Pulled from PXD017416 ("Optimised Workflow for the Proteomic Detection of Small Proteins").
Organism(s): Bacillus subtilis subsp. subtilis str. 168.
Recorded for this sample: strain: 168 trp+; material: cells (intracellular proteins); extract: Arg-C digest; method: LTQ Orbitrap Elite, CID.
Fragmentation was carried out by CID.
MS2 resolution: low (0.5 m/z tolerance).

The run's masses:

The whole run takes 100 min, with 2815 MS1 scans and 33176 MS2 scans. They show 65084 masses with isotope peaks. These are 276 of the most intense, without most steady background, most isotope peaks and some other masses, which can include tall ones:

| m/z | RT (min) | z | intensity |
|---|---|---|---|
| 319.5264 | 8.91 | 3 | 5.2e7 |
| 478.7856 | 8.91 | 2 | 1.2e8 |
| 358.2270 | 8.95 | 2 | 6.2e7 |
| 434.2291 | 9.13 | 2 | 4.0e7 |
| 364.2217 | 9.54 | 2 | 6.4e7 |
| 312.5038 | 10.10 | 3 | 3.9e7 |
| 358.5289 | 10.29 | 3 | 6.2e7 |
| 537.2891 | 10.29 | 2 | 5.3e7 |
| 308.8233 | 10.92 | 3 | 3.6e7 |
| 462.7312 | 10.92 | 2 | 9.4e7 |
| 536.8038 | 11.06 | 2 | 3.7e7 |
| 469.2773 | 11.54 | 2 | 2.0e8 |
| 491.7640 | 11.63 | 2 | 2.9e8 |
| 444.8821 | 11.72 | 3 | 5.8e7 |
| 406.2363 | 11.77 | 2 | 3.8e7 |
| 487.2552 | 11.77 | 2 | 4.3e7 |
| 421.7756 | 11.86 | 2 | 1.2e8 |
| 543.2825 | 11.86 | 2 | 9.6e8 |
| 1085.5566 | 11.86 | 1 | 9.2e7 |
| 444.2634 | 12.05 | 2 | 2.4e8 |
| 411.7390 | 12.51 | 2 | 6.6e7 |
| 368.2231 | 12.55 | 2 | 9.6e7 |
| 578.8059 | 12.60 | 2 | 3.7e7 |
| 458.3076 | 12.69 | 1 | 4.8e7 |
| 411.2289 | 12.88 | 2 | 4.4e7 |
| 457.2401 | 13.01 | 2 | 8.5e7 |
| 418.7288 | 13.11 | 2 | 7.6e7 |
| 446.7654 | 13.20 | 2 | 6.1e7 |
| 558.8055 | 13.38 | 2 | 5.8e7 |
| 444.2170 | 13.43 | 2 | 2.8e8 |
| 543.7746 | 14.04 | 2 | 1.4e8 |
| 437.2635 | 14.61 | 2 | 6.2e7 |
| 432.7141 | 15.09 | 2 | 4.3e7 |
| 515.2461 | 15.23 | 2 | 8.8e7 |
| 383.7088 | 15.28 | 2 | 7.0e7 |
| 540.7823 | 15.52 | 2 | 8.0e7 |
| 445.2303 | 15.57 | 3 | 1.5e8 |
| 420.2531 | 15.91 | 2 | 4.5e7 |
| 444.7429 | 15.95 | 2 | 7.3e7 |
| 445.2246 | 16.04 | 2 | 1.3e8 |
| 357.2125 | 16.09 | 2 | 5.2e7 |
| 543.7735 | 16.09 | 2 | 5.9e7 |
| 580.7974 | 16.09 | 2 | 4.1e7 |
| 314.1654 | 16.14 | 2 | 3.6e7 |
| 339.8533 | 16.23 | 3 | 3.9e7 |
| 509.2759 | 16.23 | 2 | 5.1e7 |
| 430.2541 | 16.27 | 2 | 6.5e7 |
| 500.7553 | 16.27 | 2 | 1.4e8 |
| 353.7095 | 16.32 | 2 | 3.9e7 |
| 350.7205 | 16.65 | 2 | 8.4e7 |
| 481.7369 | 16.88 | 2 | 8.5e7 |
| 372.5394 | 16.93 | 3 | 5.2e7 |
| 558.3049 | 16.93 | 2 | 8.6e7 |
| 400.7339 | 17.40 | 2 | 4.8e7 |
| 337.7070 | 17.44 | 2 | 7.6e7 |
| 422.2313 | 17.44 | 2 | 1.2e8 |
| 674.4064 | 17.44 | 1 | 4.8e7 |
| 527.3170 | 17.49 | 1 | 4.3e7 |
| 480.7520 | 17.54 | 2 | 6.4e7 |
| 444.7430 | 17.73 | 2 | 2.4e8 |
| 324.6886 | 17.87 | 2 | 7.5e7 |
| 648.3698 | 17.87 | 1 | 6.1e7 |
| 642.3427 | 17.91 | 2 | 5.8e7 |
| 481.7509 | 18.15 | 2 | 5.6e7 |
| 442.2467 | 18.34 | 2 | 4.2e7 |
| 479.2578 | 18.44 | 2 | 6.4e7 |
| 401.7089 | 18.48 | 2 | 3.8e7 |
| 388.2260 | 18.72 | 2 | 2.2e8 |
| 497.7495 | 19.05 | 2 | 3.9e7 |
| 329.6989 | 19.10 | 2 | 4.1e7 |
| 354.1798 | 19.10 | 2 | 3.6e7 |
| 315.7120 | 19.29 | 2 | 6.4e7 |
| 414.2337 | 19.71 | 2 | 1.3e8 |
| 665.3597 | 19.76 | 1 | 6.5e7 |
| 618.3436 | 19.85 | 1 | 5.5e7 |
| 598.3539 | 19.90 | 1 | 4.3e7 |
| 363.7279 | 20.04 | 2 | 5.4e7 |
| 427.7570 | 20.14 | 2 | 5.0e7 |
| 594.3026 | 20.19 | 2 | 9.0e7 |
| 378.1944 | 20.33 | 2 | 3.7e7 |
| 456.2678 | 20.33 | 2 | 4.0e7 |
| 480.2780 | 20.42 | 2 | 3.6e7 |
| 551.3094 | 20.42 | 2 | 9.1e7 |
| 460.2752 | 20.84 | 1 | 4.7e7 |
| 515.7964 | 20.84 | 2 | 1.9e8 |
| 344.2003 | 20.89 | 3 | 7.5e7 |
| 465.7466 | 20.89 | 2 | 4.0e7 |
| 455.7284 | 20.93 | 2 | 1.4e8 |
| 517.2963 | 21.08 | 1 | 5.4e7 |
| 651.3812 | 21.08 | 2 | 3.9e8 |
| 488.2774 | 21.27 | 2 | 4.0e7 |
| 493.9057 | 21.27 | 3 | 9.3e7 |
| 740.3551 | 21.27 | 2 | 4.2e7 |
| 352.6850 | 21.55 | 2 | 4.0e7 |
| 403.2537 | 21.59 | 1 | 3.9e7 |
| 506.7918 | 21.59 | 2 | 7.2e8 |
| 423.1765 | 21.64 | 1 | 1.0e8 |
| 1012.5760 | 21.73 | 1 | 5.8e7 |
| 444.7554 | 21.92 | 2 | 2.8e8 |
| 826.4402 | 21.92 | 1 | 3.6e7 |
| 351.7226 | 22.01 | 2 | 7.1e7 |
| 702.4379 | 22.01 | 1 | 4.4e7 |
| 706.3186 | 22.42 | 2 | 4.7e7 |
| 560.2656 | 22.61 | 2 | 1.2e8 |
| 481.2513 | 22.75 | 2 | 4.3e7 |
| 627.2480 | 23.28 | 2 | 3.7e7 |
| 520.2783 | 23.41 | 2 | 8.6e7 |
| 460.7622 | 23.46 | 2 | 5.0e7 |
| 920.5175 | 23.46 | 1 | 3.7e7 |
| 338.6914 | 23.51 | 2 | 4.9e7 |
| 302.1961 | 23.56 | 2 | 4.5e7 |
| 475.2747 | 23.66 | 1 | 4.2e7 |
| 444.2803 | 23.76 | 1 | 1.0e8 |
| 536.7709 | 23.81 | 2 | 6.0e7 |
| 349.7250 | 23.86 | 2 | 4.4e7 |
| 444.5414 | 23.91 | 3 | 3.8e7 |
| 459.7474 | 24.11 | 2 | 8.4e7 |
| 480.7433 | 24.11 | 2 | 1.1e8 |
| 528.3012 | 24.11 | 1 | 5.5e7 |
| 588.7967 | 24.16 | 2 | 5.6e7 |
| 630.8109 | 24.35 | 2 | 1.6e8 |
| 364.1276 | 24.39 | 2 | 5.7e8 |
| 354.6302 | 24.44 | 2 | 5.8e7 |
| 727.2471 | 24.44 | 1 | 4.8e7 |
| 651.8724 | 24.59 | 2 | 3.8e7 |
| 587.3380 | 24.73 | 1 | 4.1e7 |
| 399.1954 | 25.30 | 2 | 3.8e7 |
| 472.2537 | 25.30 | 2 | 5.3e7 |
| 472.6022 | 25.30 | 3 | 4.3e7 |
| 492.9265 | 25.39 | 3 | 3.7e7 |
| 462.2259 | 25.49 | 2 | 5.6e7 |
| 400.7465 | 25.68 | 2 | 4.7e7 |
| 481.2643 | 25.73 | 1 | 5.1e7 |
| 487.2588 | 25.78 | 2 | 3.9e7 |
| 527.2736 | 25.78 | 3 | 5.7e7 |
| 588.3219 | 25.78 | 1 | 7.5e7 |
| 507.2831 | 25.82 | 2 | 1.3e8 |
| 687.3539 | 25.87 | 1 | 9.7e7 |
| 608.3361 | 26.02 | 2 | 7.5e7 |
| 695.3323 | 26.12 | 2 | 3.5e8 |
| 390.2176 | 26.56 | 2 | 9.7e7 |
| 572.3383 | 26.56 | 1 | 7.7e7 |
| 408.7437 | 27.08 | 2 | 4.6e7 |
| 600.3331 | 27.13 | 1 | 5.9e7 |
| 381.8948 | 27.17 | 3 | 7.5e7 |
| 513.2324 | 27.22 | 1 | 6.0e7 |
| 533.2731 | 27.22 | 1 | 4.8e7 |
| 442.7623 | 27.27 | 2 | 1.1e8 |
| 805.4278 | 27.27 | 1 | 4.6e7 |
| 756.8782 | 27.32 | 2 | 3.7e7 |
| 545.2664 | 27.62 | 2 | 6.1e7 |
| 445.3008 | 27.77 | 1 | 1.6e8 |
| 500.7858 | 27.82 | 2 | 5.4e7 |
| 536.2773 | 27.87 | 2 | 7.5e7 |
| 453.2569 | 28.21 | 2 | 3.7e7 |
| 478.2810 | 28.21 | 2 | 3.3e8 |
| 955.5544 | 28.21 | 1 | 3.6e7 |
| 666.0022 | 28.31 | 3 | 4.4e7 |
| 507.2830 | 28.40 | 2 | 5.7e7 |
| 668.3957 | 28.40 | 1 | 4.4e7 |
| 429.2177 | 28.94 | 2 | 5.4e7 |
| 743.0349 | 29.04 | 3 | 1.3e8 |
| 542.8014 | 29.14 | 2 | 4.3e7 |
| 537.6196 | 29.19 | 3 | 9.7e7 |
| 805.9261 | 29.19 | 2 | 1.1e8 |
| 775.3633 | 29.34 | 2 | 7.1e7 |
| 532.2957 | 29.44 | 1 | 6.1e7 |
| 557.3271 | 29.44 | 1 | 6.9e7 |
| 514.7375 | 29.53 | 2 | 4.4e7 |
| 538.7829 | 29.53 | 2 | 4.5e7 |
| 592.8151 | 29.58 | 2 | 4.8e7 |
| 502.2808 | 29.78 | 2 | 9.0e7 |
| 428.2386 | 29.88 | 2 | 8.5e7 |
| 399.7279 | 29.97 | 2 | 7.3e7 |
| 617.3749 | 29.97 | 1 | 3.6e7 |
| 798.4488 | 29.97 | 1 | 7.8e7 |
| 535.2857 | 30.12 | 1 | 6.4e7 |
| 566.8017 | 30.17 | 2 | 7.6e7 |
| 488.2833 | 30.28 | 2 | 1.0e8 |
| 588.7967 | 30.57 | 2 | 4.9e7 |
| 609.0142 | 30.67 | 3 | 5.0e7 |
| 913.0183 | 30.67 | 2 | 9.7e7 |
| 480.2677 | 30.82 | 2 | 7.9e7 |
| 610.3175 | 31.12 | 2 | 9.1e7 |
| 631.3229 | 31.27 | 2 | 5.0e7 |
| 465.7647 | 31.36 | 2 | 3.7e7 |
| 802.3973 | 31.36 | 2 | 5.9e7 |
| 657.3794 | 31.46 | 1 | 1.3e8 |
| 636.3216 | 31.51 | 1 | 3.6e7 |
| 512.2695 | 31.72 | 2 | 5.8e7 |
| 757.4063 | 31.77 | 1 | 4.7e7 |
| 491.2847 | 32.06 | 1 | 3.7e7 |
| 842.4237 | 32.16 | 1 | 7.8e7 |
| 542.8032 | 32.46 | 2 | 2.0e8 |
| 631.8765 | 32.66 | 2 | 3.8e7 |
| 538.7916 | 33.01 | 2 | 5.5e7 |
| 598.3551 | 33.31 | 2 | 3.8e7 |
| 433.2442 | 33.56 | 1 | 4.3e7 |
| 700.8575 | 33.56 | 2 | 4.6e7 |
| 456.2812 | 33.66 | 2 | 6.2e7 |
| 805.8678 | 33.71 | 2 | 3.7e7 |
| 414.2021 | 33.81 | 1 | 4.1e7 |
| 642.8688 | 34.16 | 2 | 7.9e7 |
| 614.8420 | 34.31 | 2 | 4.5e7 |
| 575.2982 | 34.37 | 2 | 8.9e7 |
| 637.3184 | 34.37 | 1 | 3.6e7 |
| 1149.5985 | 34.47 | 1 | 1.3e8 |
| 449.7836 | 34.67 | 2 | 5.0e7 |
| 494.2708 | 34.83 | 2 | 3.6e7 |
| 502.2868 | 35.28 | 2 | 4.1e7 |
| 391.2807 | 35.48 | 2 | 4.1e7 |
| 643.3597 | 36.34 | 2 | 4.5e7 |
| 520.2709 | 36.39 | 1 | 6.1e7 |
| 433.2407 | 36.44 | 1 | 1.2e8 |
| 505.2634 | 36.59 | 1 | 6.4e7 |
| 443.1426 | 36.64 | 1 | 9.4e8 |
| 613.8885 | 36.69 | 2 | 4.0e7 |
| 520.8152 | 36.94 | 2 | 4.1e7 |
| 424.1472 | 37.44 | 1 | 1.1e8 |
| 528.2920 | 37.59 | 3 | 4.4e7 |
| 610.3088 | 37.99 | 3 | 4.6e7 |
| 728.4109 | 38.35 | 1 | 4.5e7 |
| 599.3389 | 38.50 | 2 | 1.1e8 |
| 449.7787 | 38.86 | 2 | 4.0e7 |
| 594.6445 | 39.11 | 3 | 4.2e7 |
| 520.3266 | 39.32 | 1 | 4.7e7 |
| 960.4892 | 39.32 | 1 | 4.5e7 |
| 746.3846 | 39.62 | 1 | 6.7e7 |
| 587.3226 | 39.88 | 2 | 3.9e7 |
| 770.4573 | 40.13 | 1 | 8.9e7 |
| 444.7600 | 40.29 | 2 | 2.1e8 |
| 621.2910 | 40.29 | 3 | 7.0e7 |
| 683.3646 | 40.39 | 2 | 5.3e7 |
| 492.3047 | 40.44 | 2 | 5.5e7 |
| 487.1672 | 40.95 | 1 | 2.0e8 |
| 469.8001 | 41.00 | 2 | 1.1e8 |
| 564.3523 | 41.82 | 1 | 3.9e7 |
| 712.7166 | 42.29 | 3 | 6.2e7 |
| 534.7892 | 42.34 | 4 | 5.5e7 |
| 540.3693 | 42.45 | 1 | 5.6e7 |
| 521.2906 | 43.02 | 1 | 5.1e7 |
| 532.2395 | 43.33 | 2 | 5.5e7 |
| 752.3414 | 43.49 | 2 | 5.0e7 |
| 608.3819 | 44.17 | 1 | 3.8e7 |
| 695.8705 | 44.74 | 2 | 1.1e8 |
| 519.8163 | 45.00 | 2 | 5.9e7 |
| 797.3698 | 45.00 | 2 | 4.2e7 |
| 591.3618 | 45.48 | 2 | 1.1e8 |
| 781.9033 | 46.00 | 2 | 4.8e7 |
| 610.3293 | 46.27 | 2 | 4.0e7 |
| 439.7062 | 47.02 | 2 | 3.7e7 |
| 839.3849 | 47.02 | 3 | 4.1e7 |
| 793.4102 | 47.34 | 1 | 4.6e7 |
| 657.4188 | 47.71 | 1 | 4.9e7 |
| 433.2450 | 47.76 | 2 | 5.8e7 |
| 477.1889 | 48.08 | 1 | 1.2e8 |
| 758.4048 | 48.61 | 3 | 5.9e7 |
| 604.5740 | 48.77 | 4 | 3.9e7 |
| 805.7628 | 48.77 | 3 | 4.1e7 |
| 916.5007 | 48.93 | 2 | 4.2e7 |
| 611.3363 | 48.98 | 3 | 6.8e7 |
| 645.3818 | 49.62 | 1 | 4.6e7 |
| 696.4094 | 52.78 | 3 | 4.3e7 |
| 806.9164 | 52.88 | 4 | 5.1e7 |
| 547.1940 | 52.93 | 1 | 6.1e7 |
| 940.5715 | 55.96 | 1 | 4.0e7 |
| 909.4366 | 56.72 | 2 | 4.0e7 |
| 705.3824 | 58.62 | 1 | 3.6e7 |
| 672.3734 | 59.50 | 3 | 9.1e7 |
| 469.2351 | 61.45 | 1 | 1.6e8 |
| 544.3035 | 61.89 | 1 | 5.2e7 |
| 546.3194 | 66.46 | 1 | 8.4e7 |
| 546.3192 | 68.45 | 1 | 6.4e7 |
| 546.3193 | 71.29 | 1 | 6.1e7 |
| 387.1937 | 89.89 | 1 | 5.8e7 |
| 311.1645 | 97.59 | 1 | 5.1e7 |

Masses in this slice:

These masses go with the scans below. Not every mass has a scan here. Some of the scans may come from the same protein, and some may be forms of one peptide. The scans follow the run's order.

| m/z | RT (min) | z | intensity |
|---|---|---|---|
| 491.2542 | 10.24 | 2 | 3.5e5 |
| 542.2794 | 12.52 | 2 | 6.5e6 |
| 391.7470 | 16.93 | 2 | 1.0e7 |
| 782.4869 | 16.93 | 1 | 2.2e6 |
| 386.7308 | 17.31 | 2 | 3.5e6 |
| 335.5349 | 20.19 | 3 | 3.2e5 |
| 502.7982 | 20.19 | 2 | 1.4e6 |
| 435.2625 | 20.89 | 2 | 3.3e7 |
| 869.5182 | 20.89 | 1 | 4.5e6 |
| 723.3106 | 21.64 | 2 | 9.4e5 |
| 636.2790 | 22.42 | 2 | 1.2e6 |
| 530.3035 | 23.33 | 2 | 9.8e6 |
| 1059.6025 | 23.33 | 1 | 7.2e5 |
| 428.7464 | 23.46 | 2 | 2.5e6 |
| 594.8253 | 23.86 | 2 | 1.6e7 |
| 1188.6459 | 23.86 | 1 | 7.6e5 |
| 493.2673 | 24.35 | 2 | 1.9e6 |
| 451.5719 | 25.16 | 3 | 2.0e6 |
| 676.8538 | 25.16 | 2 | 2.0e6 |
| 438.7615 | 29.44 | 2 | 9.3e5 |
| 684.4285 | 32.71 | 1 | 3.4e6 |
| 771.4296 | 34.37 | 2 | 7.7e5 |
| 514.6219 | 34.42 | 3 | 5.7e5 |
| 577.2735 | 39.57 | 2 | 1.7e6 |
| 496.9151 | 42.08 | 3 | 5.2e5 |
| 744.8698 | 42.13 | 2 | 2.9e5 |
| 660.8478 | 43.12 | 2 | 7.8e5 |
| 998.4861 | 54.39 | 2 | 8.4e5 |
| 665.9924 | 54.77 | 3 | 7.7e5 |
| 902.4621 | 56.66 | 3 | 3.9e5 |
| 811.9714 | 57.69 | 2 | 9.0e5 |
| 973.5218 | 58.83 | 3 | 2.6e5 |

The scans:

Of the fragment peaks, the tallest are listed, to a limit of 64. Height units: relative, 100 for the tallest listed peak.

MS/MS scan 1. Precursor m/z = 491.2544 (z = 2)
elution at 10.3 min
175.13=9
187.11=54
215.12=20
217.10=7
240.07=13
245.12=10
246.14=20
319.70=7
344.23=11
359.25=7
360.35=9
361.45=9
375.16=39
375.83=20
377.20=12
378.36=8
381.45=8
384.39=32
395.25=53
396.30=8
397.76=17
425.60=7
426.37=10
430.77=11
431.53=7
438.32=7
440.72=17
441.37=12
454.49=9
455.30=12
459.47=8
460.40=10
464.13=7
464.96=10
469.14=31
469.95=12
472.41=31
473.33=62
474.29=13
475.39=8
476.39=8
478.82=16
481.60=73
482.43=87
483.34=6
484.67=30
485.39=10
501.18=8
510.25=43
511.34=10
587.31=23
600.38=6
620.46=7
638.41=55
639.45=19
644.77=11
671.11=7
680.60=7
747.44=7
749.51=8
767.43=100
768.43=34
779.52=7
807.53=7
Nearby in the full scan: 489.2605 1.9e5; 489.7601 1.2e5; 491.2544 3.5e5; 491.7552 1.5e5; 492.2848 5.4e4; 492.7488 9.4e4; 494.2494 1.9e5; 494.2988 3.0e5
Fragment annotation: 175.13: y(1), 187.11: a(2), 215.12: b(2), 319.70: y(5)(2+), 344.23: b(3), 377.20: y(3)-18, 384.39: y(6)(2+), 395.25: y(3), 396.30: y(3) iso1, 455.30: b(4)-17, 472.41: b(4), 482.43: precursor-18(2+), 510.25: y(4), 511.34: y(4) iso1, 587.31: b(5), 620.46: y(5)-18, 638.41: y(5), 639.45: y(5) iso1, 767.43: y(6), 768.43: y(6) iso1, 779.52: a(7), 807.53: b(7)
Top hit: TLEKDGYR
Confidence: 0.99
Source protein: Uncharacterized protein YtmB (ytmB, O34365)

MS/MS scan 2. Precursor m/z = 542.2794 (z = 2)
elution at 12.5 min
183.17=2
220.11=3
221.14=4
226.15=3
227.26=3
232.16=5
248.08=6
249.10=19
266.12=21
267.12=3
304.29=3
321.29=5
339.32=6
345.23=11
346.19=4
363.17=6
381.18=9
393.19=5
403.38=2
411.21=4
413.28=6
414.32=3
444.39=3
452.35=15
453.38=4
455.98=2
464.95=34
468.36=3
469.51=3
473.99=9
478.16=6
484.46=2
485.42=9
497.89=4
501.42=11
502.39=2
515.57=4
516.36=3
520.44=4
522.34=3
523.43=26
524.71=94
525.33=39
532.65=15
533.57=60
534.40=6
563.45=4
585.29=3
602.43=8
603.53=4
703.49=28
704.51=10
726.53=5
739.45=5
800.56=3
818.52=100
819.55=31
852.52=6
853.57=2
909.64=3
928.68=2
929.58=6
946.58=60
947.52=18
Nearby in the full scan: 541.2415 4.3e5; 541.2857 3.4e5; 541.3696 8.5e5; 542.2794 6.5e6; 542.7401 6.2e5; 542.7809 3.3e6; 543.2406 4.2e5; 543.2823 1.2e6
Fragment annotation: 232.16: y(2), 249.10: b(2)-17, 266.12: b(2), 345.23: y(3), 363.17: b(3)-18, 381.18: b(3), 444.39: y(4), 464.95: y(9)-18(2+), 473.99: y(9)(2+), 501.42: y(5), 502.39: y(5) iso1, 533.57: precursor-18(2+), 602.43: y(6), 703.49: y(7), 704.51: y(7) iso1, 739.45: b(7), 800.56: y(8)-18, 818.52: y(8), 819.55: y(8) iso1, 852.52: b(8), 853.57: b(8) iso1, 909.64: b(9), 929.58: y(9)-17, 946.58: y(9), 947.52: y(9) iso1
Top hit: HQDTTGVIGR
Confidence: 0.99
Source protein: D-3-phosphoglycerate dehydrogenase (serA, P35136)

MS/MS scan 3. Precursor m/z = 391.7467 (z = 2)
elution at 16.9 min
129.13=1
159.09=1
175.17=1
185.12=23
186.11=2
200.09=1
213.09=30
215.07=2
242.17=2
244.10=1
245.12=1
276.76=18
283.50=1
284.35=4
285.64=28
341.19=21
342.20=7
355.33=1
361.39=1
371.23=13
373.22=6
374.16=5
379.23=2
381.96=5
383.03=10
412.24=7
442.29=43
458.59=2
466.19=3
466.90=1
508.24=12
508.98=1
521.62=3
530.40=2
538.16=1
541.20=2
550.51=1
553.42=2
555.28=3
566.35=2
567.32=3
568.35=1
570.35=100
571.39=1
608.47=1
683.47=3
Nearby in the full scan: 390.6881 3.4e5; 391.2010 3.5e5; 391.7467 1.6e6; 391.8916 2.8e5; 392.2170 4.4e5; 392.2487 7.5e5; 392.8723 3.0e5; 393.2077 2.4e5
Fragment annotation: 185.12: a(2), 213.09: b(2), 285.64: y(5)(2+), 341.19: b(3), 371.23: y(3), 383.03: precursor-18(2+), 412.24: b(4), 442.29: y(4), 553.42: y(5)-17, 570.35: y(5), 571.39: y(5) iso1, 683.47: y(6)
Top hit: VLQAPVR
Confidence: 0.99
Source protein: Large ribosomal subunit protein uL10 (rplJ, P42923)

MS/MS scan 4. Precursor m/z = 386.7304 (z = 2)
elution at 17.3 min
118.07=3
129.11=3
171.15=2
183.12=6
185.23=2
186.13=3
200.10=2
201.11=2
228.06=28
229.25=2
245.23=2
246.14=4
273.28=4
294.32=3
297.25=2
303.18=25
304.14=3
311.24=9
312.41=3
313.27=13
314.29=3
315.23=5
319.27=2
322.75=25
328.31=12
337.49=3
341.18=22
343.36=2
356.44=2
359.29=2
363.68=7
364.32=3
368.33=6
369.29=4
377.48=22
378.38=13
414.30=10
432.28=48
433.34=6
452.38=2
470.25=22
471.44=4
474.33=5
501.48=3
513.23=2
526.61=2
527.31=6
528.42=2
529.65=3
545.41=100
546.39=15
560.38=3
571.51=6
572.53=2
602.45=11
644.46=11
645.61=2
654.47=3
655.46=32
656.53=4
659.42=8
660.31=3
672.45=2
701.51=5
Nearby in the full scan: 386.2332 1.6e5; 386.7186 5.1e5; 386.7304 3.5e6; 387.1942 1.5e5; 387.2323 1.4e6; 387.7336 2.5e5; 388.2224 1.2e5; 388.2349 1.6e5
Fragment annotation: 118.07: y(1), 129.11: b(2), 200.10: a(3), 228.06: b(3), 246.14: y(2), 303.18: y(3), 313.27: a(4), 322.75: y(6)(2+), 328.31: b(7)(2+), 341.18: b(4), 414.30: y(4)-18, 432.28: y(4), 433.34: y(4) iso1, 470.25: b(5), 471.44: b(5) iso1, 545.41: y(5), 546.39: y(5) iso1, 644.46: y(6), 645.61: y(6) iso1, 655.46: b(7), 656.53: b(7) iso1, 701.51: y(7)
Top hit: AGVIEGKV
Confidence: 0.99
Source protein: Large ribosomal subunit protein uL10 (rplJ, P42923)

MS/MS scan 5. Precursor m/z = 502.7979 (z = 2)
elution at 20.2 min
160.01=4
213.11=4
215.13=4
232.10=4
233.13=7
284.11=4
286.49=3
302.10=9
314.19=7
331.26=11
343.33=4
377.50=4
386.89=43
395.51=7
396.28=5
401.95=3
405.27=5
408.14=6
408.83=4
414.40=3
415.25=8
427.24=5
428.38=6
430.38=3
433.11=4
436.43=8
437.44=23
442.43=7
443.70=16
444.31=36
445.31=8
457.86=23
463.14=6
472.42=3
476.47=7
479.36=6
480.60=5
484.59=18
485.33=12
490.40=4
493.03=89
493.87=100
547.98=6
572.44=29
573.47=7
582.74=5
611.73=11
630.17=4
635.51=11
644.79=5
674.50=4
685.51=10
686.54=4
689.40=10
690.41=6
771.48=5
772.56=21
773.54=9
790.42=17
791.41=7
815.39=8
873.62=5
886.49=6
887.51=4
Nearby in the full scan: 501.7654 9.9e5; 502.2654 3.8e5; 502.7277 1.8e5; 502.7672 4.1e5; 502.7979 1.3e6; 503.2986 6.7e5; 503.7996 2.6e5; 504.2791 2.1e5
Fragment annotation: 232.10: y(2), 233.13: b(2), 302.10: b(3)-18, 314.19: y(3)-17, 331.26: y(3), 343.33: y(6)(2+), 386.89: y(7)(2+), 405.27: a(4), 415.25: b(4)-18, 437.44: y(8)(2+), 444.31: y(4), 445.31: y(4) iso1, 493.87: precursor-18(2+), 572.44: y(5), 573.47: y(5) iso1, 674.50: b(6), 685.51: y(6), 686.54: y(6) iso1, 772.56: y(7), 773.54: b(7), 873.62: y(8)
Top hit: MTSLKIVGR
Confidence: 0.99
Source protein: D-3-phosphoglycerate dehydrogenase (serA, P35136)

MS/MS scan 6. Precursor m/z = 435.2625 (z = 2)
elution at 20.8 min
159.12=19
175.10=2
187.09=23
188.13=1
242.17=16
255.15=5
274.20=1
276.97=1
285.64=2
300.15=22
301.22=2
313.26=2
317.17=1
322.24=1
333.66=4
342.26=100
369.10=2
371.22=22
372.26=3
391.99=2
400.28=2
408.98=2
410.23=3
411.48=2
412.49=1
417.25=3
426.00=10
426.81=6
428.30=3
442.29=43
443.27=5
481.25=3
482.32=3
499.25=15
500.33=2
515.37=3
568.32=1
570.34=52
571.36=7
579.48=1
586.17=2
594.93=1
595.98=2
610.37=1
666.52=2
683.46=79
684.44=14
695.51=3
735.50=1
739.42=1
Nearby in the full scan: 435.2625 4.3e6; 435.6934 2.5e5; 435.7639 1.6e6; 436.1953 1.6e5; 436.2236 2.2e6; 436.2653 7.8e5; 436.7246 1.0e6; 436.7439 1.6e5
Relative to scan 3, the neutral mass is about 87.03 Da heavier. Recurring here: scan 3's y(3), y(4), y(5), y(5)(2+) and y(6). Shifted by that mass: scan 3's b(2) to 300.15 (b(3) here), b(3) to 428.30 (b(4) here), b(4) to 499.25 (b(5) here).
Fragment annotation: 159.12: a(2), 187.09: b(2), 285.64: y(5)(2+), 300.15: b(3), 342.26: y(6)(2+), 371.22: y(3), 372.26: y(3) iso1, 391.99: y(7)(2+), 410.23: b(4)-18, 426.00: precursor-18(2+), 428.30: b(4), 442.29: y(4), 443.27: y(4) iso1, 481.25: b(5)-18, 482.32: b(5)-17, 499.25: b(5), 500.33: b(5) iso1, 570.34: y(5), 571.36: y(5) iso1, 683.46: y(6), 684.44: y(6) iso1, 695.51: b(7)
Top hit: SVLQAPVR
Confidence: 0.99
Source protein: Large ribosomal subunit protein uL10 (rplJ, P42923)

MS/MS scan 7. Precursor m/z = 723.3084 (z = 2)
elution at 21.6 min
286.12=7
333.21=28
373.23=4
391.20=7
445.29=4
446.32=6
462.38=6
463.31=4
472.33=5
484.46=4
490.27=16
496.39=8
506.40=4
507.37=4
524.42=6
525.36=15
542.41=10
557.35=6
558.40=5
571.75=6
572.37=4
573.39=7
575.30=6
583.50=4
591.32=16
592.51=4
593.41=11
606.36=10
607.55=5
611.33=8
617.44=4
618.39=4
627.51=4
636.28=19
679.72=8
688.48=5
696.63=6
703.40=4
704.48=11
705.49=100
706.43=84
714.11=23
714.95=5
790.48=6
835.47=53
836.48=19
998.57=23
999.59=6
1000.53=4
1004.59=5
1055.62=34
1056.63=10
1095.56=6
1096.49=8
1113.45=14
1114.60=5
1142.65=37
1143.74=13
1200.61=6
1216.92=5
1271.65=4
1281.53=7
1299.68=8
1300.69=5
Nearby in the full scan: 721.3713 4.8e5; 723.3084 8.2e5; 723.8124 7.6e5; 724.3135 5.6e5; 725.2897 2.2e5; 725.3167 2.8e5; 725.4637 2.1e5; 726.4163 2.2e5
Fragment annotation: 286.12: b(3)-18, 333.21: y(3), 373.23: b(4)-18, 391.20: b(4), 446.32: y(4), 593.41: b(6)-18, 606.36: y(5), 607.55: y(5) iso1, 611.33: b(6), 636.28: y(11)(2+), 703.40: y(6)-17, 835.47: y(7), 836.48: y(7) iso1, 998.57: y(8), 999.59: y(8) iso1, 1055.62: y(9), 1056.63: y(9) iso1, 1095.56: b(10)-18, 1096.49: b(10)-17, 1113.45: b(10), 1114.60: b(10) iso1, 1142.65: y(10), 1143.74: y(10) iso1, 1200.61: b(11), 1281.53: b(12)-18, 1299.68: b(12), 1300.69: b(12) iso1
Top hit: SSESGYDNC(+57.02)ISVK
Confidence: 0.99
Source protein: D-3-phosphoglycerate dehydrogenase (serA, P35136)

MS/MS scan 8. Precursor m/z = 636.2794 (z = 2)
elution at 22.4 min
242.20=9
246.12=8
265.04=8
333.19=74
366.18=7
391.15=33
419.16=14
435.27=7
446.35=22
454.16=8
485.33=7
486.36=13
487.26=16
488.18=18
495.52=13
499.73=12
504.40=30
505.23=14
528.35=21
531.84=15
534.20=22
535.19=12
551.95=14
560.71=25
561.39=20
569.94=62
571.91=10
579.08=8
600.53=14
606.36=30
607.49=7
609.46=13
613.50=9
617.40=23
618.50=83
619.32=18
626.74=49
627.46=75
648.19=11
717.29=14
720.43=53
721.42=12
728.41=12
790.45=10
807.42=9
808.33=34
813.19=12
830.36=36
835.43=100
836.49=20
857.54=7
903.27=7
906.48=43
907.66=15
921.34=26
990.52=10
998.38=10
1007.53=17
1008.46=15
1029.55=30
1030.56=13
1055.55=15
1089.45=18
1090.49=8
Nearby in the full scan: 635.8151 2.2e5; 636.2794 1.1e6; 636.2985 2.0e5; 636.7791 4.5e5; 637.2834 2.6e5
Relative to scan 7, the neutral mass is about 174.06 Da lighter. Recurring here: scan 7's y(3), y(4), y(5), y(7) and y(9).
Fragment annotation: 333.19: y(3), 419.16: b(4)-18, 446.35: y(4), 499.73: y(8)(2+), 528.35: y(9)(2+), 534.20: b(5)-18, 571.91: y(10)(2+), 606.36: y(5), 607.49: y(5) iso1, 627.46: precursor-18(2+), 648.19: b(6)-18, 720.43: y(6), 721.42: y(6) iso1, 808.33: b(7)-18, 835.43: y(7), 836.49: y(7) iso1, 921.34: b(8)-18, 998.38: y(8) or a(9), 1055.55: y(9)
Top hit: ESGYDNC(+57.02)ISVK
Confidence: 0.99
Source protein: D-3-phosphoglycerate dehydrogenase (serA, P35136)

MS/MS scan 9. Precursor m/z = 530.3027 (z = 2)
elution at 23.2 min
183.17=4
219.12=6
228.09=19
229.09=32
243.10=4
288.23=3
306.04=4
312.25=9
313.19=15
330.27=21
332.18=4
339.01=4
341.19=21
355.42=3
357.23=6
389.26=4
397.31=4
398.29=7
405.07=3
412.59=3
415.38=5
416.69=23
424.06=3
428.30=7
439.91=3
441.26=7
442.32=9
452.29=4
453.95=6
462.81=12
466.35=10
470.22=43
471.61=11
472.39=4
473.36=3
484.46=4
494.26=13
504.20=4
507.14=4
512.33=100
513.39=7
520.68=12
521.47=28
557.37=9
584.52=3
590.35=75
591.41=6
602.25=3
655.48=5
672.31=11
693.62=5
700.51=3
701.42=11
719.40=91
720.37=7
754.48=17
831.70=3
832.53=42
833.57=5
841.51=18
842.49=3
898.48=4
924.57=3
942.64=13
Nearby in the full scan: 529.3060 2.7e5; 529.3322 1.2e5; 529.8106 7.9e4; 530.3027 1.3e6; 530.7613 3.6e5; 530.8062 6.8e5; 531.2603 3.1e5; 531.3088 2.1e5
Against scan 4, this peptide measures about 287.14 Da heavier. Shared peaks include that scan's b(3), b(4), b(5) and b(7). Shifted by that mass, divided by the ion's charge: that scan's y(3) to 590.35 (y(6) here), y(4) to 719.40 (y(7) here), y(5) to 832.53 (y(8) here), y(6)(2+) to 466.35 (y(9)(2+) here).
Fragment annotation: 219.12: y(2), 228.09: b(3), 288.23: y(3)-18, 306.04: y(3), 313.19: a(4), 341.19: b(4), 416.69: y(8)(2+), 442.32: a(5), 452.29: b(5)-18, 466.35: y(9)(2+), 470.22: b(5), 521.47: precursor-18(2+), 590.35: y(6), 591.41: y(6) iso1, 655.48: b(7), 701.42: y(7)-18, 719.40: y(7), 720.37: y(7) iso1, 754.48: b(8), 832.53: y(8), 833.57: y(8) iso1, 841.51: b(9), 842.49: b(9) iso1, 924.57: b(10)-18, 942.64: b(10)
Top hit: AGVIEGKVSTV
Confidence: 0.99
Source protein: Large ribosomal subunit protein uL10 (rplJ, P42923)

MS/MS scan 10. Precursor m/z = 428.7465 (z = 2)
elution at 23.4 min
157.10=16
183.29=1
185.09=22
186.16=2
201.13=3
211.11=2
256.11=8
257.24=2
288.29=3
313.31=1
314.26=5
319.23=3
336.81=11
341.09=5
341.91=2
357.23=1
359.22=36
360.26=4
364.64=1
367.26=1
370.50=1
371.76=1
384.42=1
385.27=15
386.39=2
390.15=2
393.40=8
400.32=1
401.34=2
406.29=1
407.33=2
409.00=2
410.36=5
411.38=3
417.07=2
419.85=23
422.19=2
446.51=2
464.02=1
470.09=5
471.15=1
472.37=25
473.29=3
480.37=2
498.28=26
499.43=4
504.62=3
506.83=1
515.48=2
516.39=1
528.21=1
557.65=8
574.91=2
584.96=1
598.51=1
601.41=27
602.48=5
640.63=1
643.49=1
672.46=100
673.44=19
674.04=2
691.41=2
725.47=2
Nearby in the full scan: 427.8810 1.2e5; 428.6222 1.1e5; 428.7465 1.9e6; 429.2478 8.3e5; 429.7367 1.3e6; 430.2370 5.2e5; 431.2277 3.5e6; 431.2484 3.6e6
Fragment annotation: 157.10: y(1)-18 or a(2), 185.09: b(2), 256.11: b(3), 336.81: y(6)(2+), 359.22: y(3), 360.26: y(3) iso1, 385.27: b(4), 386.39: b(4) iso1, 393.40: y(7)(2+), 419.85: precursor-18(2+), 472.37: y(4), 473.29: y(4) iso1, 498.28: b(5), 499.43: b(5) iso1, 601.41: y(5), 602.48: y(5) iso1, 672.46: y(6), 673.44: y(6) iso1
Top hit: ALAELPSR
Confidence: 0.99
Source protein: Large ribosomal subunit protein uL10 (rplJ, P42923)

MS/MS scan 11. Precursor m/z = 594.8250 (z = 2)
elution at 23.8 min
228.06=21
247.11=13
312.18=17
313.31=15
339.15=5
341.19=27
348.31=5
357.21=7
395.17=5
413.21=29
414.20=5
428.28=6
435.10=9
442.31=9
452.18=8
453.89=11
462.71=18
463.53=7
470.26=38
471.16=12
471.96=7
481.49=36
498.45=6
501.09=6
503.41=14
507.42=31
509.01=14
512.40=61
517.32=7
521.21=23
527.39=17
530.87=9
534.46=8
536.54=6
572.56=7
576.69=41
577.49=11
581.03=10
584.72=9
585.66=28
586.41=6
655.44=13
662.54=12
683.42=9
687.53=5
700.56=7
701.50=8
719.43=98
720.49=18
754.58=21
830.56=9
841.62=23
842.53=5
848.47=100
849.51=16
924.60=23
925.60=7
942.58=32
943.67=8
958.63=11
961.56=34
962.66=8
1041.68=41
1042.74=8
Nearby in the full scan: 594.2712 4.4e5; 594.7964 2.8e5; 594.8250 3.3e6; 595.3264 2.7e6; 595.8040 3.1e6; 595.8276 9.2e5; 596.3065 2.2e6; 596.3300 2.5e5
Relative to scan 9, this peptide measures about 129.04 Da heavier. Shared peaks include that scan's b(3), b(4), b(5), b(7), b(8), b(9) and b(10). Shifted by that mass: scan 9's y(2) to 348.31 (y(3) here), y(3) to 435.10 (y(4) here), y(6) to 719.43 (y(7) here), y(7) to 848.47 (y(8) here), y(8) to 961.56 (y(9) here).
Fragment annotation: 228.06: b(3), 247.11: y(2), 341.19: b(4), 348.31: y(3), 435.10: y(4), 442.31: a(5), 452.18: b(5)-18, 470.26: b(5), 471.16: b(5) iso1, 481.49: y(9)(2+), 517.32: y(5)-17, 527.39: b(6), 530.87: y(10)(2+), 534.46: y(5), 585.66: precursor-18(2+), 655.44: b(7), 662.54: y(6), 701.50: y(7)-18, 719.43: y(7), 720.49: y(7) iso1, 754.58: b(8), 830.56: y(8)-18, 841.62: b(9), 842.53: b(9) iso1, 848.47: y(8), 849.51: y(8) iso1, 924.60: b(10)-18, 942.58: b(10), 961.56: y(9), 962.66: y(9) iso1, 1041.68: b(11), 1042.74: b(11) iso1
Top hit: AGVIEGKVSTVE
Confidence: 0.99
Source protein: Large ribosomal subunit protein uL10 (rplJ, P42923)

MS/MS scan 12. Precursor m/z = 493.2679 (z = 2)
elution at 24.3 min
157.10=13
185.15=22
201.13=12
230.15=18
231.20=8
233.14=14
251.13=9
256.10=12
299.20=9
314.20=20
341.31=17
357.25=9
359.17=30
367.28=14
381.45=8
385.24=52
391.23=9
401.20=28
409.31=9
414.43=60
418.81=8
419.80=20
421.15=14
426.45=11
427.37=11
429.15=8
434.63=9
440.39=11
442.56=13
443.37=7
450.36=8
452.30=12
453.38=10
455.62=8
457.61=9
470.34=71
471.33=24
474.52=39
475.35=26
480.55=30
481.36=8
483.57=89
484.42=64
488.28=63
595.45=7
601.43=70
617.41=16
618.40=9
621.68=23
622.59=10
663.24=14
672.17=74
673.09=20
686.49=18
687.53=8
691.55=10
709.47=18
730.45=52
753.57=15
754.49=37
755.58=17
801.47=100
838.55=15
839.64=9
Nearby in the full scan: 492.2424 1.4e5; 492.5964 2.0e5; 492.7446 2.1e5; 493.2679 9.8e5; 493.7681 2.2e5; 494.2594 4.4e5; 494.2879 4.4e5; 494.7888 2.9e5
Relative to scan 10, the neutral mass is about 129.04 Da heavier. The peaks in common include that scan's b(2), b(3) and b(4). Moved by the same mass, divided by the ion's charge: that scan's y(3) to 488.28 (y(4) here), y(4) to 601.43 (y(5) here), y(5) to 730.45 (y(6) here), y(6) to 801.47 (y(7) here), y(6)(2+) to 401.20 (y(7)(2+) here).
Fragment annotation: 157.10: a(2), 185.15: b(2), 256.10: b(3), 367.28: b(4)-18, 385.24: b(4), 391.23: y(3), 401.20: y(7)(2+), 488.28: y(4), 595.45: b(6), 601.43: y(5), 730.45: y(6), 801.47: y(7), 838.55: b(8), 839.64: b(8) iso1
Top hit: ALAELPSRE
Confidence: 0.99
Source protein: Large ribosomal subunit protein uL10 (rplJ, P42923)

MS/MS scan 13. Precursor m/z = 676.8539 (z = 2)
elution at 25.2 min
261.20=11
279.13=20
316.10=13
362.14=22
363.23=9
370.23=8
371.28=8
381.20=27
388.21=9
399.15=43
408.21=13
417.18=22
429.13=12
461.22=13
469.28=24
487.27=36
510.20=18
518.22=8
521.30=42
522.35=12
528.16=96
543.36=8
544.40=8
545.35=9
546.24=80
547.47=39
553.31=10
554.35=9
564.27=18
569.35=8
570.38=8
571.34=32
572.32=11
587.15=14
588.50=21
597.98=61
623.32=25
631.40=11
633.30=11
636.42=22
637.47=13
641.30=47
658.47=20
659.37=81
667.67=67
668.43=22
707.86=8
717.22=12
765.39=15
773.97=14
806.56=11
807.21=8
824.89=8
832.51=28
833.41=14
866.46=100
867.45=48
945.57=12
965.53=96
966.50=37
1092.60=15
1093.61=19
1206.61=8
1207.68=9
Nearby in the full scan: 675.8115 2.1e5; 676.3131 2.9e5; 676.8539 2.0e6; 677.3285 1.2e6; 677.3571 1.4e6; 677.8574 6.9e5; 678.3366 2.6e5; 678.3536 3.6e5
Fragment annotation: 261.20: y(2), 370.23: b(4)-18, 388.21: b(4), 408.21: y(3), 469.28: b(5)-18, 487.27: b(5), 521.30: y(4), 522.35: y(4) iso1, 571.34: b(6)-17, 572.32: b(6)-17 iso1, 588.50: b(6), 597.98: y(10)(2+), 633.30: y(11)(2+), 636.42: y(5), 667.67: precursor-18(2+), 765.39: y(6), 832.51: b(8), 833.41: b(8) iso1, 866.46: y(7), 867.45: y(7) iso1, 945.57: b(9), 965.53: y(8), 966.50: y(8) iso1, 1092.60: b(10), 1093.61: y(9), 1206.61: b(11)
Top hit: SATKVTEDLFNK
Confidence: 0.99
Source protein: D-3-phosphoglycerate dehydrogenase (serA, P35136)

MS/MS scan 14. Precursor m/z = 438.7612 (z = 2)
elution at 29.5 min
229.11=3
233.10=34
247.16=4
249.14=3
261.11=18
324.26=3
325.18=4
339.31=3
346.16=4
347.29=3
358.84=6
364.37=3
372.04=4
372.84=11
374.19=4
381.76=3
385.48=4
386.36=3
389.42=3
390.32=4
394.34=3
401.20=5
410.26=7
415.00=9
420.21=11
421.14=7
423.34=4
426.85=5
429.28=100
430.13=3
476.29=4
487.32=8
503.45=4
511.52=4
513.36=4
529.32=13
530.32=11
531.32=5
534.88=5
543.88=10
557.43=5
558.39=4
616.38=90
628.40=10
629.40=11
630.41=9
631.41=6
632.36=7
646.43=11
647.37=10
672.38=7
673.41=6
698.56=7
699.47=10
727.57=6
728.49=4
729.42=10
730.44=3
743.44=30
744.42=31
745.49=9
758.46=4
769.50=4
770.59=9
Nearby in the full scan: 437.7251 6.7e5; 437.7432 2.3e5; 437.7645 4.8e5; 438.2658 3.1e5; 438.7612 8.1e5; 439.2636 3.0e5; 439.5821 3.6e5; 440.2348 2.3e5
Fragment annotation: 233.10: a(2), 261.11: b(2), 374.19: y(3), 390.32: b(3), 429.28: precursor-18(2+), 487.32: y(4), 616.38: y(5), 729.42: y(6)
Top hit: FIEIVQK
Confidence: 0.95
Source protein: D-3-phosphoglycerate dehydrogenase (serA, P35136)

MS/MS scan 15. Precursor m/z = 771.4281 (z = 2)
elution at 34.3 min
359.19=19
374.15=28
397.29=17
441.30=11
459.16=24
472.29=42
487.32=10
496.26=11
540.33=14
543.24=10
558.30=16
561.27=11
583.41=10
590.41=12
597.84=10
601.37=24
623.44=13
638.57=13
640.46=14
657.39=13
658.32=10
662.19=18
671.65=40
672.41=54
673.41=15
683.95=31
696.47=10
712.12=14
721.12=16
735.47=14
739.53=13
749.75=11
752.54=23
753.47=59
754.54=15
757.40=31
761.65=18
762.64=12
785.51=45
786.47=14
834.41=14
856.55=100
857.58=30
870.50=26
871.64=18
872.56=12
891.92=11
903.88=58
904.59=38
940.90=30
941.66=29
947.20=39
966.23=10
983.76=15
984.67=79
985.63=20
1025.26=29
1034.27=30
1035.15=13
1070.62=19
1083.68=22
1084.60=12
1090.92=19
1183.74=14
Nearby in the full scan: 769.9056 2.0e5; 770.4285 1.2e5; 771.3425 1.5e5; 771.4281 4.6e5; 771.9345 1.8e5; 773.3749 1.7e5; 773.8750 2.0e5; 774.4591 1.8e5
Relative to scan 10, this peptide measures about 685.36 Da heavier. Recurring here: scan 10's y(3), y(4), y(5) and y(6). Moved by the same mass: that scan's b(2) to 870.50 (b(8) here), b(4) to 1070.62 (b(10) here), b(5) to 1183.74 (b(11) here).
Fragment annotation: 359.19: y(3), 441.30: b(4)-18, 459.16: b(4), 472.29: y(4), 540.33: b(5)-18, 558.30: b(5), 601.37: y(5), 671.65: y(12)(2+), 672.41: y(6), 673.41: y(6) iso1, 721.12: y(13)(2+), 739.53: b(7)-18, 757.40: b(7), 785.51: y(7), 786.47: y(7) iso1, 856.55: y(8), 857.58: y(8) iso1, 870.50: b(8), 871.64: b(8) iso1, 984.67: y(9), 985.63: y(9) iso1, 1070.62: b(10), 1083.68: y(10), 1084.60: y(10) iso1, 1183.74: b(11)
Top hit: TVEEVKALAELPSR
Confidence: 0.99
Source protein: Large ribosomal subunit protein uL10 (rplJ, P42923)

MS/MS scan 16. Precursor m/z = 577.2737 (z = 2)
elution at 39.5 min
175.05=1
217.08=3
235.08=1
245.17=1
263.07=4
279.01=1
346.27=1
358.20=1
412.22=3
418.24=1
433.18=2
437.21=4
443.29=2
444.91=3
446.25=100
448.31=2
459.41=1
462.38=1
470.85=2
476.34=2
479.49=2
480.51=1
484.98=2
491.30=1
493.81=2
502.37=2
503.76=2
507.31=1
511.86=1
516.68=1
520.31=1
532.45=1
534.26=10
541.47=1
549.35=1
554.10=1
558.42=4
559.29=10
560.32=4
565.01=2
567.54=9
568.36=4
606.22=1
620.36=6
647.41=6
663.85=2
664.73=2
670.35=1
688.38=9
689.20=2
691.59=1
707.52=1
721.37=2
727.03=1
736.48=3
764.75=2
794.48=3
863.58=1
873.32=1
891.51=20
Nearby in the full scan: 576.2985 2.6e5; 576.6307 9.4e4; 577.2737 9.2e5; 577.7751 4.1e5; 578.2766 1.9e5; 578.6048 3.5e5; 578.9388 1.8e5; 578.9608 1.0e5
Fragment annotation: 263.07: b(2), 446.25: y(7)(2+), 503.76: y(8)(2+), 534.26: y(4), 620.36: b(5), 647.41: y(5), 721.37: b(6), 794.48: y(6), 891.51: y(7)
Top hit: FDPFLTEER
Confidence: 0.99
Source protein: D-3-phosphoglycerate dehydrogenase (serA, P35136)

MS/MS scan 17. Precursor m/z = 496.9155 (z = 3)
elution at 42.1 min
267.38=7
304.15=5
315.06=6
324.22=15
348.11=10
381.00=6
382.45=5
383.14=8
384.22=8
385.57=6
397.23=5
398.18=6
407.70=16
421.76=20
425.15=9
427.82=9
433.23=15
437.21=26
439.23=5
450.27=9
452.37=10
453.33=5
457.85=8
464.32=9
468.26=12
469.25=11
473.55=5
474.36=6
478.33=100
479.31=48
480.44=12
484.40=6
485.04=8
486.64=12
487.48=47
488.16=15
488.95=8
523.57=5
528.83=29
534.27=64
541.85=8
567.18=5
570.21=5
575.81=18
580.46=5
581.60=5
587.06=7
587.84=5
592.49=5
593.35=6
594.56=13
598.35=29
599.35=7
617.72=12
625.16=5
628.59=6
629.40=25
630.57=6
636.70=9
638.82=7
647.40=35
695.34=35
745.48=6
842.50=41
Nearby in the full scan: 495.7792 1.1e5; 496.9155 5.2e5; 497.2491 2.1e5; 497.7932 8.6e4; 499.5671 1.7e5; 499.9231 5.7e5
Against scan 16, the neutral mass is about 335.19 Da heavier. Shared peaks include that scan's y(4) and y(5). Moved by the same mass: that scan's b(2) to 598.35 (b(5) here).
Fragment annotation: 304.15: y(2), 324.22: y(5)(2+), 348.11: b(6)(2+), 421.76: b(7)(2+), 433.23: y(3), 437.21: y(7)-18(2+), 478.33: b(8)(2+), 528.83: b(9)(2+), 534.27: y(4), 593.35: b(10)(2+), 598.35: b(5), 599.35: b(5) iso1, 629.40: y(5)-18, 630.57: y(5)-18 iso1, 647.40: y(5), 695.34: b(6) or y(11)(2+), 842.50: b(7)
Top hit: VHVFDPFLTEER
Confidence: 0.98
Source protein: D-3-phosphoglycerate dehydrogenase (serA, P35136)

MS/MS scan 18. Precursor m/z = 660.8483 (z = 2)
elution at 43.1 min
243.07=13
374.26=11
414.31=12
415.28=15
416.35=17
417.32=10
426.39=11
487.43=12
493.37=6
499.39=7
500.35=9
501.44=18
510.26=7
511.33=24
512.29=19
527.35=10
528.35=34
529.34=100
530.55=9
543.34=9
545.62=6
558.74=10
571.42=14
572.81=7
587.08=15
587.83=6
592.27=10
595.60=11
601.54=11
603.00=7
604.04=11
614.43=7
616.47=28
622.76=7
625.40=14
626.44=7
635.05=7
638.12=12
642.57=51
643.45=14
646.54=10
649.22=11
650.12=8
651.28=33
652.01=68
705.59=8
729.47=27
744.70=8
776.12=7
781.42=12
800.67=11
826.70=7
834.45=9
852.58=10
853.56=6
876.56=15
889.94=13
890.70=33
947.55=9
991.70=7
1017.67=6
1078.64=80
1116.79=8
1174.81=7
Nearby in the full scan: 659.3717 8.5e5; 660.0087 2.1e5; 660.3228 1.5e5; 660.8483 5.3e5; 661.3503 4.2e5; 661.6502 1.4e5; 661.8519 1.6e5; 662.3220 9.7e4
Compared with scan 14, the neutral mass is about 444.17 Da heavier. Shared peaks include that scan's y(3), y(4), y(5) and y(6). Shifted by that mass: scan 14's b(3) to 834.45 (b(7) here).
Fragment annotation: 243.07: b(2), 374.26: y(3), 487.43: y(4), 592.27: b(5), 616.47: y(5), 652.01: precursor-18(2+), 729.47: y(6), 834.45: b(7), 876.56: y(7), 947.55: b(8), 991.70: y(8), 1078.64: y(9), 1174.81: b(10)
Top hit: IESDFIEIVQK
Confidence: 0.90
Source protein: D-3-phosphoglycerate dehydrogenase (serA, P35136)

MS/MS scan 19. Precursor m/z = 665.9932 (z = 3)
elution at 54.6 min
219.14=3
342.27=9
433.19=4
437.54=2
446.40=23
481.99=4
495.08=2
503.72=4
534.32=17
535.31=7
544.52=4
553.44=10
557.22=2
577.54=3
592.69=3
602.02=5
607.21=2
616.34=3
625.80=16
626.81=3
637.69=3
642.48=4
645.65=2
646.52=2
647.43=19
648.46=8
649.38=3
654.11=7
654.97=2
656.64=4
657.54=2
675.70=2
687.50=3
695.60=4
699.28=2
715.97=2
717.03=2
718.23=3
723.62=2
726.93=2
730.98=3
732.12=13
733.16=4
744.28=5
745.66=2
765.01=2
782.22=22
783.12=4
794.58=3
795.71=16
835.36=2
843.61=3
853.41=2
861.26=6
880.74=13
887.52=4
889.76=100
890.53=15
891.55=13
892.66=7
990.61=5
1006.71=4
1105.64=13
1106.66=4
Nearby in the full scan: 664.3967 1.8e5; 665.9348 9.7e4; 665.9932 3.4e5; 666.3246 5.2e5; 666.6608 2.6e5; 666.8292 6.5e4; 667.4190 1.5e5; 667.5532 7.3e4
Relative to scan 17, this peptide measures about 507.23 Da heavier. Recurring here: scan 17's y(4) and y(5). Moved by the same mass, divided by the ion's charge: scan 17's b(5) to 1105.64 (b(10) here), b(6)(2+) to 602.02 (b(11)(2+) here), b(8)(2+) to 732.12 (b(13)(2+) here), y(5)(2+) to 577.54 (y(9)(2+) here).
Fragment annotation: 219.14: b(2), 446.40: y(7)(2+), 534.32: y(4), 535.31: y(4) iso1, 553.44: b(10)(2+), 577.54: y(9)(2+), 602.02: b(11)(2+), 647.43: y(5), 648.46: y(5) iso1, 695.60: y(11)(2+), 732.12: b(13)(2+), 794.58: y(6), 795.71: y(13)(2+), 843.61: b(8), 880.74: y(15)-18(2+), 889.76: y(15)(2+), 891.55: y(7), 892.66: y(7) iso1, 990.61: b(9), 1006.71: y(8), 1105.64: b(10), 1106.66: b(10) iso1
Top hit: AFGMTVHVFDPFLTEER
Confidence: 0.99
Source protein: D-3-phosphoglycerate dehydrogenase (serA, P35136)

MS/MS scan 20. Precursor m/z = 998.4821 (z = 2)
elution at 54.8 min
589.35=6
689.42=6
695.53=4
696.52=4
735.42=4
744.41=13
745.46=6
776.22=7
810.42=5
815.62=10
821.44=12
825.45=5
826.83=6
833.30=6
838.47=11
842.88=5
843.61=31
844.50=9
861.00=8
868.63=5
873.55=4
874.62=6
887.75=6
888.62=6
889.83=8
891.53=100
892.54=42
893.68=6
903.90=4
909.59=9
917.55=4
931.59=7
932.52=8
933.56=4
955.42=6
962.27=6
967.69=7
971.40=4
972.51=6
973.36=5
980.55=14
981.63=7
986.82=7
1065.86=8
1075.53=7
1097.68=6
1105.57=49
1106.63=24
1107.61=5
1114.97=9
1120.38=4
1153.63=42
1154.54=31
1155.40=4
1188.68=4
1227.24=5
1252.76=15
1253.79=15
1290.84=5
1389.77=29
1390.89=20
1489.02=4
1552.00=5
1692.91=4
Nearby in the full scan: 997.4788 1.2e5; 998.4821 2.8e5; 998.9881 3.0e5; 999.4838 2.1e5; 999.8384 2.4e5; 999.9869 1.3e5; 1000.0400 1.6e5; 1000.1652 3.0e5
Same neutral mass as scan 19, in a different charge state and at about the same time. The peaks in common include scan 19's b(8), b(10), y(7), y(11)(2+) and y(15)(2+).
Fragment annotation: 589.35: b(6)-18, 695.53: y(11)(2+), 744.41: b(7), 745.46: b(7) iso1, 825.45: b(8)-18, 843.61: b(8), 844.50: b(8) iso1, 861.00: y(14)(2+), 873.55: y(7)-18, 889.83: y(15)(2+), 891.53: y(7), 892.54: y(7) iso1, 972.51: b(9)-18, 1105.57: b(10), 1106.63: b(10) iso1, 1153.63: y(9), 1154.54: y(9) iso1, 1252.76: y(10), 1253.79: y(10) iso1, 1389.77: y(11), 1390.89: y(11) iso1, 1692.91: b(15)
Top hit: AFGMTVHVFDPFLTEER
Confidence: 0.99
Source protein: D-3-phosphoglycerate dehydrogenase (serA, P35136)

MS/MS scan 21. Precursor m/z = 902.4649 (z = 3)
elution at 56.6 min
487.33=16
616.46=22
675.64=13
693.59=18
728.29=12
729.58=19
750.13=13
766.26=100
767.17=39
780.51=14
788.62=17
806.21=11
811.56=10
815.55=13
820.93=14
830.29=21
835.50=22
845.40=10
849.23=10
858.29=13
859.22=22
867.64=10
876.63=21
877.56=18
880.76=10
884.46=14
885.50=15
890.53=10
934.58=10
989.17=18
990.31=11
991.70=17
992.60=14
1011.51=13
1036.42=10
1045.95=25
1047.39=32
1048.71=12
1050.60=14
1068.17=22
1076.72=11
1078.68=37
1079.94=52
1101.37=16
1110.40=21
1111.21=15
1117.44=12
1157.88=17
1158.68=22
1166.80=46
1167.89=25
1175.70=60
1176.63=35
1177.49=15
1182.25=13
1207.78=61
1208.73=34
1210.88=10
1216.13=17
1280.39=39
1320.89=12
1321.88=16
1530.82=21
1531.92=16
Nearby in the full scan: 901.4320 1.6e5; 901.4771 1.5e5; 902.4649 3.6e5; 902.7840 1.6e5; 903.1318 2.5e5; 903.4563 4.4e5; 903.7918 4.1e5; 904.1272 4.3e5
Compared with scan 18, the neutral mass is about 1384.69 Da heavier. The peaks in common include scan 18's y(4), y(5), y(6), y(7), y(8) and y(9).
Fragment annotation: 487.33: y(4), 616.46: y(5), 693.59: b(13)(2+), 729.58: y(6), 750.13: b(14)(2+), 766.26: y(13)(2+), 830.29: y(14)(2+), 858.29: b(16)(2+), 876.63: y(7), 934.58: b(9), 989.17: b(18)(2+), 991.70: y(8), 992.60: y(8) iso1, 1045.95: b(19)(2+), 1047.39: b(10), 1078.68: y(9), 1101.37: b(20)-18(2+), 1110.40: b(20)(2+), 1166.80: b(21)(2+), 1175.70: b(11), 1176.63: b(11) iso1, 1207.78: y(10), 1208.73: y(10) iso1, 1216.13: b(22)(2+), 1280.39: b(23)(2+), 1320.89: y(11), 1530.82: y(13), 1531.92: y(13) iso1
Top hit: VSDKMSNDGLQPLIESDFIEIVQK
Confidence: 0.99
Source protein: D-3-phosphoglycerate dehydrogenase (serA, P35136)

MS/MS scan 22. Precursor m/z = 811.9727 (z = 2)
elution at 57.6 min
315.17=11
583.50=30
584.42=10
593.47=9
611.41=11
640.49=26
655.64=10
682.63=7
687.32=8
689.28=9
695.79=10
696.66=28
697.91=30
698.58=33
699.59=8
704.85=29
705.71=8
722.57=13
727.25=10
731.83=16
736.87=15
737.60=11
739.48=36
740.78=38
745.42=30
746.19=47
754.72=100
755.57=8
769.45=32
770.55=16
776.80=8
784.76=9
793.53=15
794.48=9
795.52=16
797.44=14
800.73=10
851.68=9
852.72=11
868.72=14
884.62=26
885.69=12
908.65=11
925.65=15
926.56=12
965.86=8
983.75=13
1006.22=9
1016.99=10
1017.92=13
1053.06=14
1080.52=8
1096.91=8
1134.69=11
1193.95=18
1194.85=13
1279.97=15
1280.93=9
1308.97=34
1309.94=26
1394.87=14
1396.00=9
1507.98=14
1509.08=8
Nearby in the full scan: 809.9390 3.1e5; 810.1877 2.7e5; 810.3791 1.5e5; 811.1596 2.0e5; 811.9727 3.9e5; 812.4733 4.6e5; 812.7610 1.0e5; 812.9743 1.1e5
Fragment annotation: 315.17: b(3), 640.49: b(6), 697.91: b(13)(2+), 698.58: y(6), 699.59: y(6) iso1, 704.85: y(13)(2+), 722.57: b(7)-17, 739.48: b(7), 754.72: b(14)(2+), 884.62: y(8), 885.69: y(8) iso1, 908.65: b(9)-17, 925.65: b(9), 965.86: y(9)-18, 983.75: y(9), 1096.91: y(10), 1279.97: b(12), 1280.93: b(12) iso1, 1308.97: y(12), 1309.94: y(12) iso1, 1394.87: b(13), 1396.00: b(13) iso1, 1507.98: b(14), 1509.08: b(14) iso1
Top hit: TNVPDIVSVKLIDLP
Confidence: 0.99
Source protein: D-3-phosphoglycerate dehydrogenase (serA, P35136)

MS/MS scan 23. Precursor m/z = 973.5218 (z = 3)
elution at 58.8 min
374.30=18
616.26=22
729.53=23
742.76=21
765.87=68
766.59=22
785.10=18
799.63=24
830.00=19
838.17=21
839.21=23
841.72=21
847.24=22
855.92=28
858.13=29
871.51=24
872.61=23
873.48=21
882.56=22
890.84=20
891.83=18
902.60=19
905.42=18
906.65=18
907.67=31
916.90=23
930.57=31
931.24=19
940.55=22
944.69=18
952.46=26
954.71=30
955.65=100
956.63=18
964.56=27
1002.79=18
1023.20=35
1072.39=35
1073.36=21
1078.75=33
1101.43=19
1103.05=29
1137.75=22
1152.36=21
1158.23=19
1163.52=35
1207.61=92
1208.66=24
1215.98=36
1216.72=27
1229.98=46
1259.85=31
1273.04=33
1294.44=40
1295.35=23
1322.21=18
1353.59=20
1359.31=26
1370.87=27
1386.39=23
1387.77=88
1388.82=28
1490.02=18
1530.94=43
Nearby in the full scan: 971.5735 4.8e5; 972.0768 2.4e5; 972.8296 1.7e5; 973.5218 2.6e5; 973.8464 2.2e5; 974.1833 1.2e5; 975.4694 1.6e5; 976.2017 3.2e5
Fragment annotation: 374.30: y(3), 616.26: y(5), 729.53: y(6), 765.87: y(13)(2+), 799.63: b(15)(2+), 830.00: y(14)(2+), 847.24: b(16)-18(2+), 855.92: b(16)(2+), 940.55: y(25)(3+), 1078.75: y(9), 1207.61: y(10), 1208.66: y(10) iso1, 1215.98: b(22)(2+), 1259.85: b(12), 1273.04: b(23)(2+), 1322.21: b(24)(2+), 1353.59: y(24)(2+), 1386.39: b(25)(2+), 1387.77: b(13), 1388.82: b(13) iso1, 1530.94: y(13)
Top hit: VLVSDKMSNDGLQPLIESDFIEIVQK with an M+1 precursor
Confidence: 0.99
Source protein: D-3-phosphoglycerate dehydrogenase (serA, P35136)

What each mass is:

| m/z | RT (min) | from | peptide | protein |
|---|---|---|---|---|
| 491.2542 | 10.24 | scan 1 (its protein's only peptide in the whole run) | TLEKDGYR | ytmB (rests on one peptide) |
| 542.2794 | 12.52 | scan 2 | HQDTTGVIGR | serA |
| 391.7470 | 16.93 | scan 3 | VLQAPVR | rplJ |
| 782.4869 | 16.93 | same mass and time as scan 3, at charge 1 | VLQAPVR | rplJ |
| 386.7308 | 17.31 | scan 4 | AGVIEGKV | rplJ |
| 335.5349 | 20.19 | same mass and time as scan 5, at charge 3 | MTSLKIVGR | serA |
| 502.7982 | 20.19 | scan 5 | MTSLKIVGR | serA |
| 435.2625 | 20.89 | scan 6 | SVLQAPVR | rplJ |
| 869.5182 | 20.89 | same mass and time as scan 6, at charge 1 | SVLQAPVR | rplJ |
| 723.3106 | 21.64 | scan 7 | SSESGYDNC(+57.02)ISVK | serA |
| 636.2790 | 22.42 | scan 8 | ESGYDNC(+57.02)ISVK | serA |
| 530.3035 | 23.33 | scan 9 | AGVIEGKVSTV | rplJ |
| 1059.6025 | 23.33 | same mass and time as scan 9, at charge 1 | AGVIEGKVSTV | rplJ |
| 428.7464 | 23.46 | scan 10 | ALAELPSR | rplJ |
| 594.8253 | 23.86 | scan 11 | AGVIEGKVSTVE | rplJ |
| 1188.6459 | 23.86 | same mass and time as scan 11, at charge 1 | AGVIEGKVSTVE | rplJ |
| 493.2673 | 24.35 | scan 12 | ALAELPSRE | rplJ |
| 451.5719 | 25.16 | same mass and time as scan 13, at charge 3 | SATKVTEDLFNK | serA |
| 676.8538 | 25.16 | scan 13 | SATKVTEDLFNK | serA |
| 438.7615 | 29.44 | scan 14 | FIEIVQK | serA |
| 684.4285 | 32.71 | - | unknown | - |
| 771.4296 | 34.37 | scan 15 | TVEEVKALAELPSR | rplJ |
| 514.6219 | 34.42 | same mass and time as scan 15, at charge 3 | TVEEVKALAELPSR | rplJ |
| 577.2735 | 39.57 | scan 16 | FDPFLTEER | serA |
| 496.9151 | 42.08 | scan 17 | VHVFDPFLTEER | serA |
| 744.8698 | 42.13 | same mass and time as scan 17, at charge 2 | VHVFDPFLTEER | serA |
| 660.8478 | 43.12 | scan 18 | IESDFIEIVQK | serA |
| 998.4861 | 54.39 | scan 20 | AFGMTVHVFDPFLTEER | serA |
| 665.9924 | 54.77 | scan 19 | AFGMTVHVFDPFLTEER | serA |
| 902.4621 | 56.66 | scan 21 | VSDKMSNDGLQPLIESDFIEIVQK | serA |
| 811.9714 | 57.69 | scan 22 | TNVPDIVSVKLIDLP | serA |
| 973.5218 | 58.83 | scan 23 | VLVSDKMSNDGLQPLIESDFIEIVQK with an M+1 precursor | serA |

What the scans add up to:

- Scans 2, 5, 7, 8, 13, 14, 16, 17, 18, 19, 20, 21, 22 and 23: 13 peptides of D-3-phosphoglycerate dehydrogenase (serA, P35136). These scans cover residues 4-29, 48-68, 159-175, 402-414, 457-466 and 511-525 of its 525 residues.
- Scans 3, 4, 6, 9, 10, 11, 12 and 15: 8 peptides of Large ribosomal subunit protein uL10 (rplJ, P42923). These scans cover residues 110-133 and 141-148 of its 166 residues.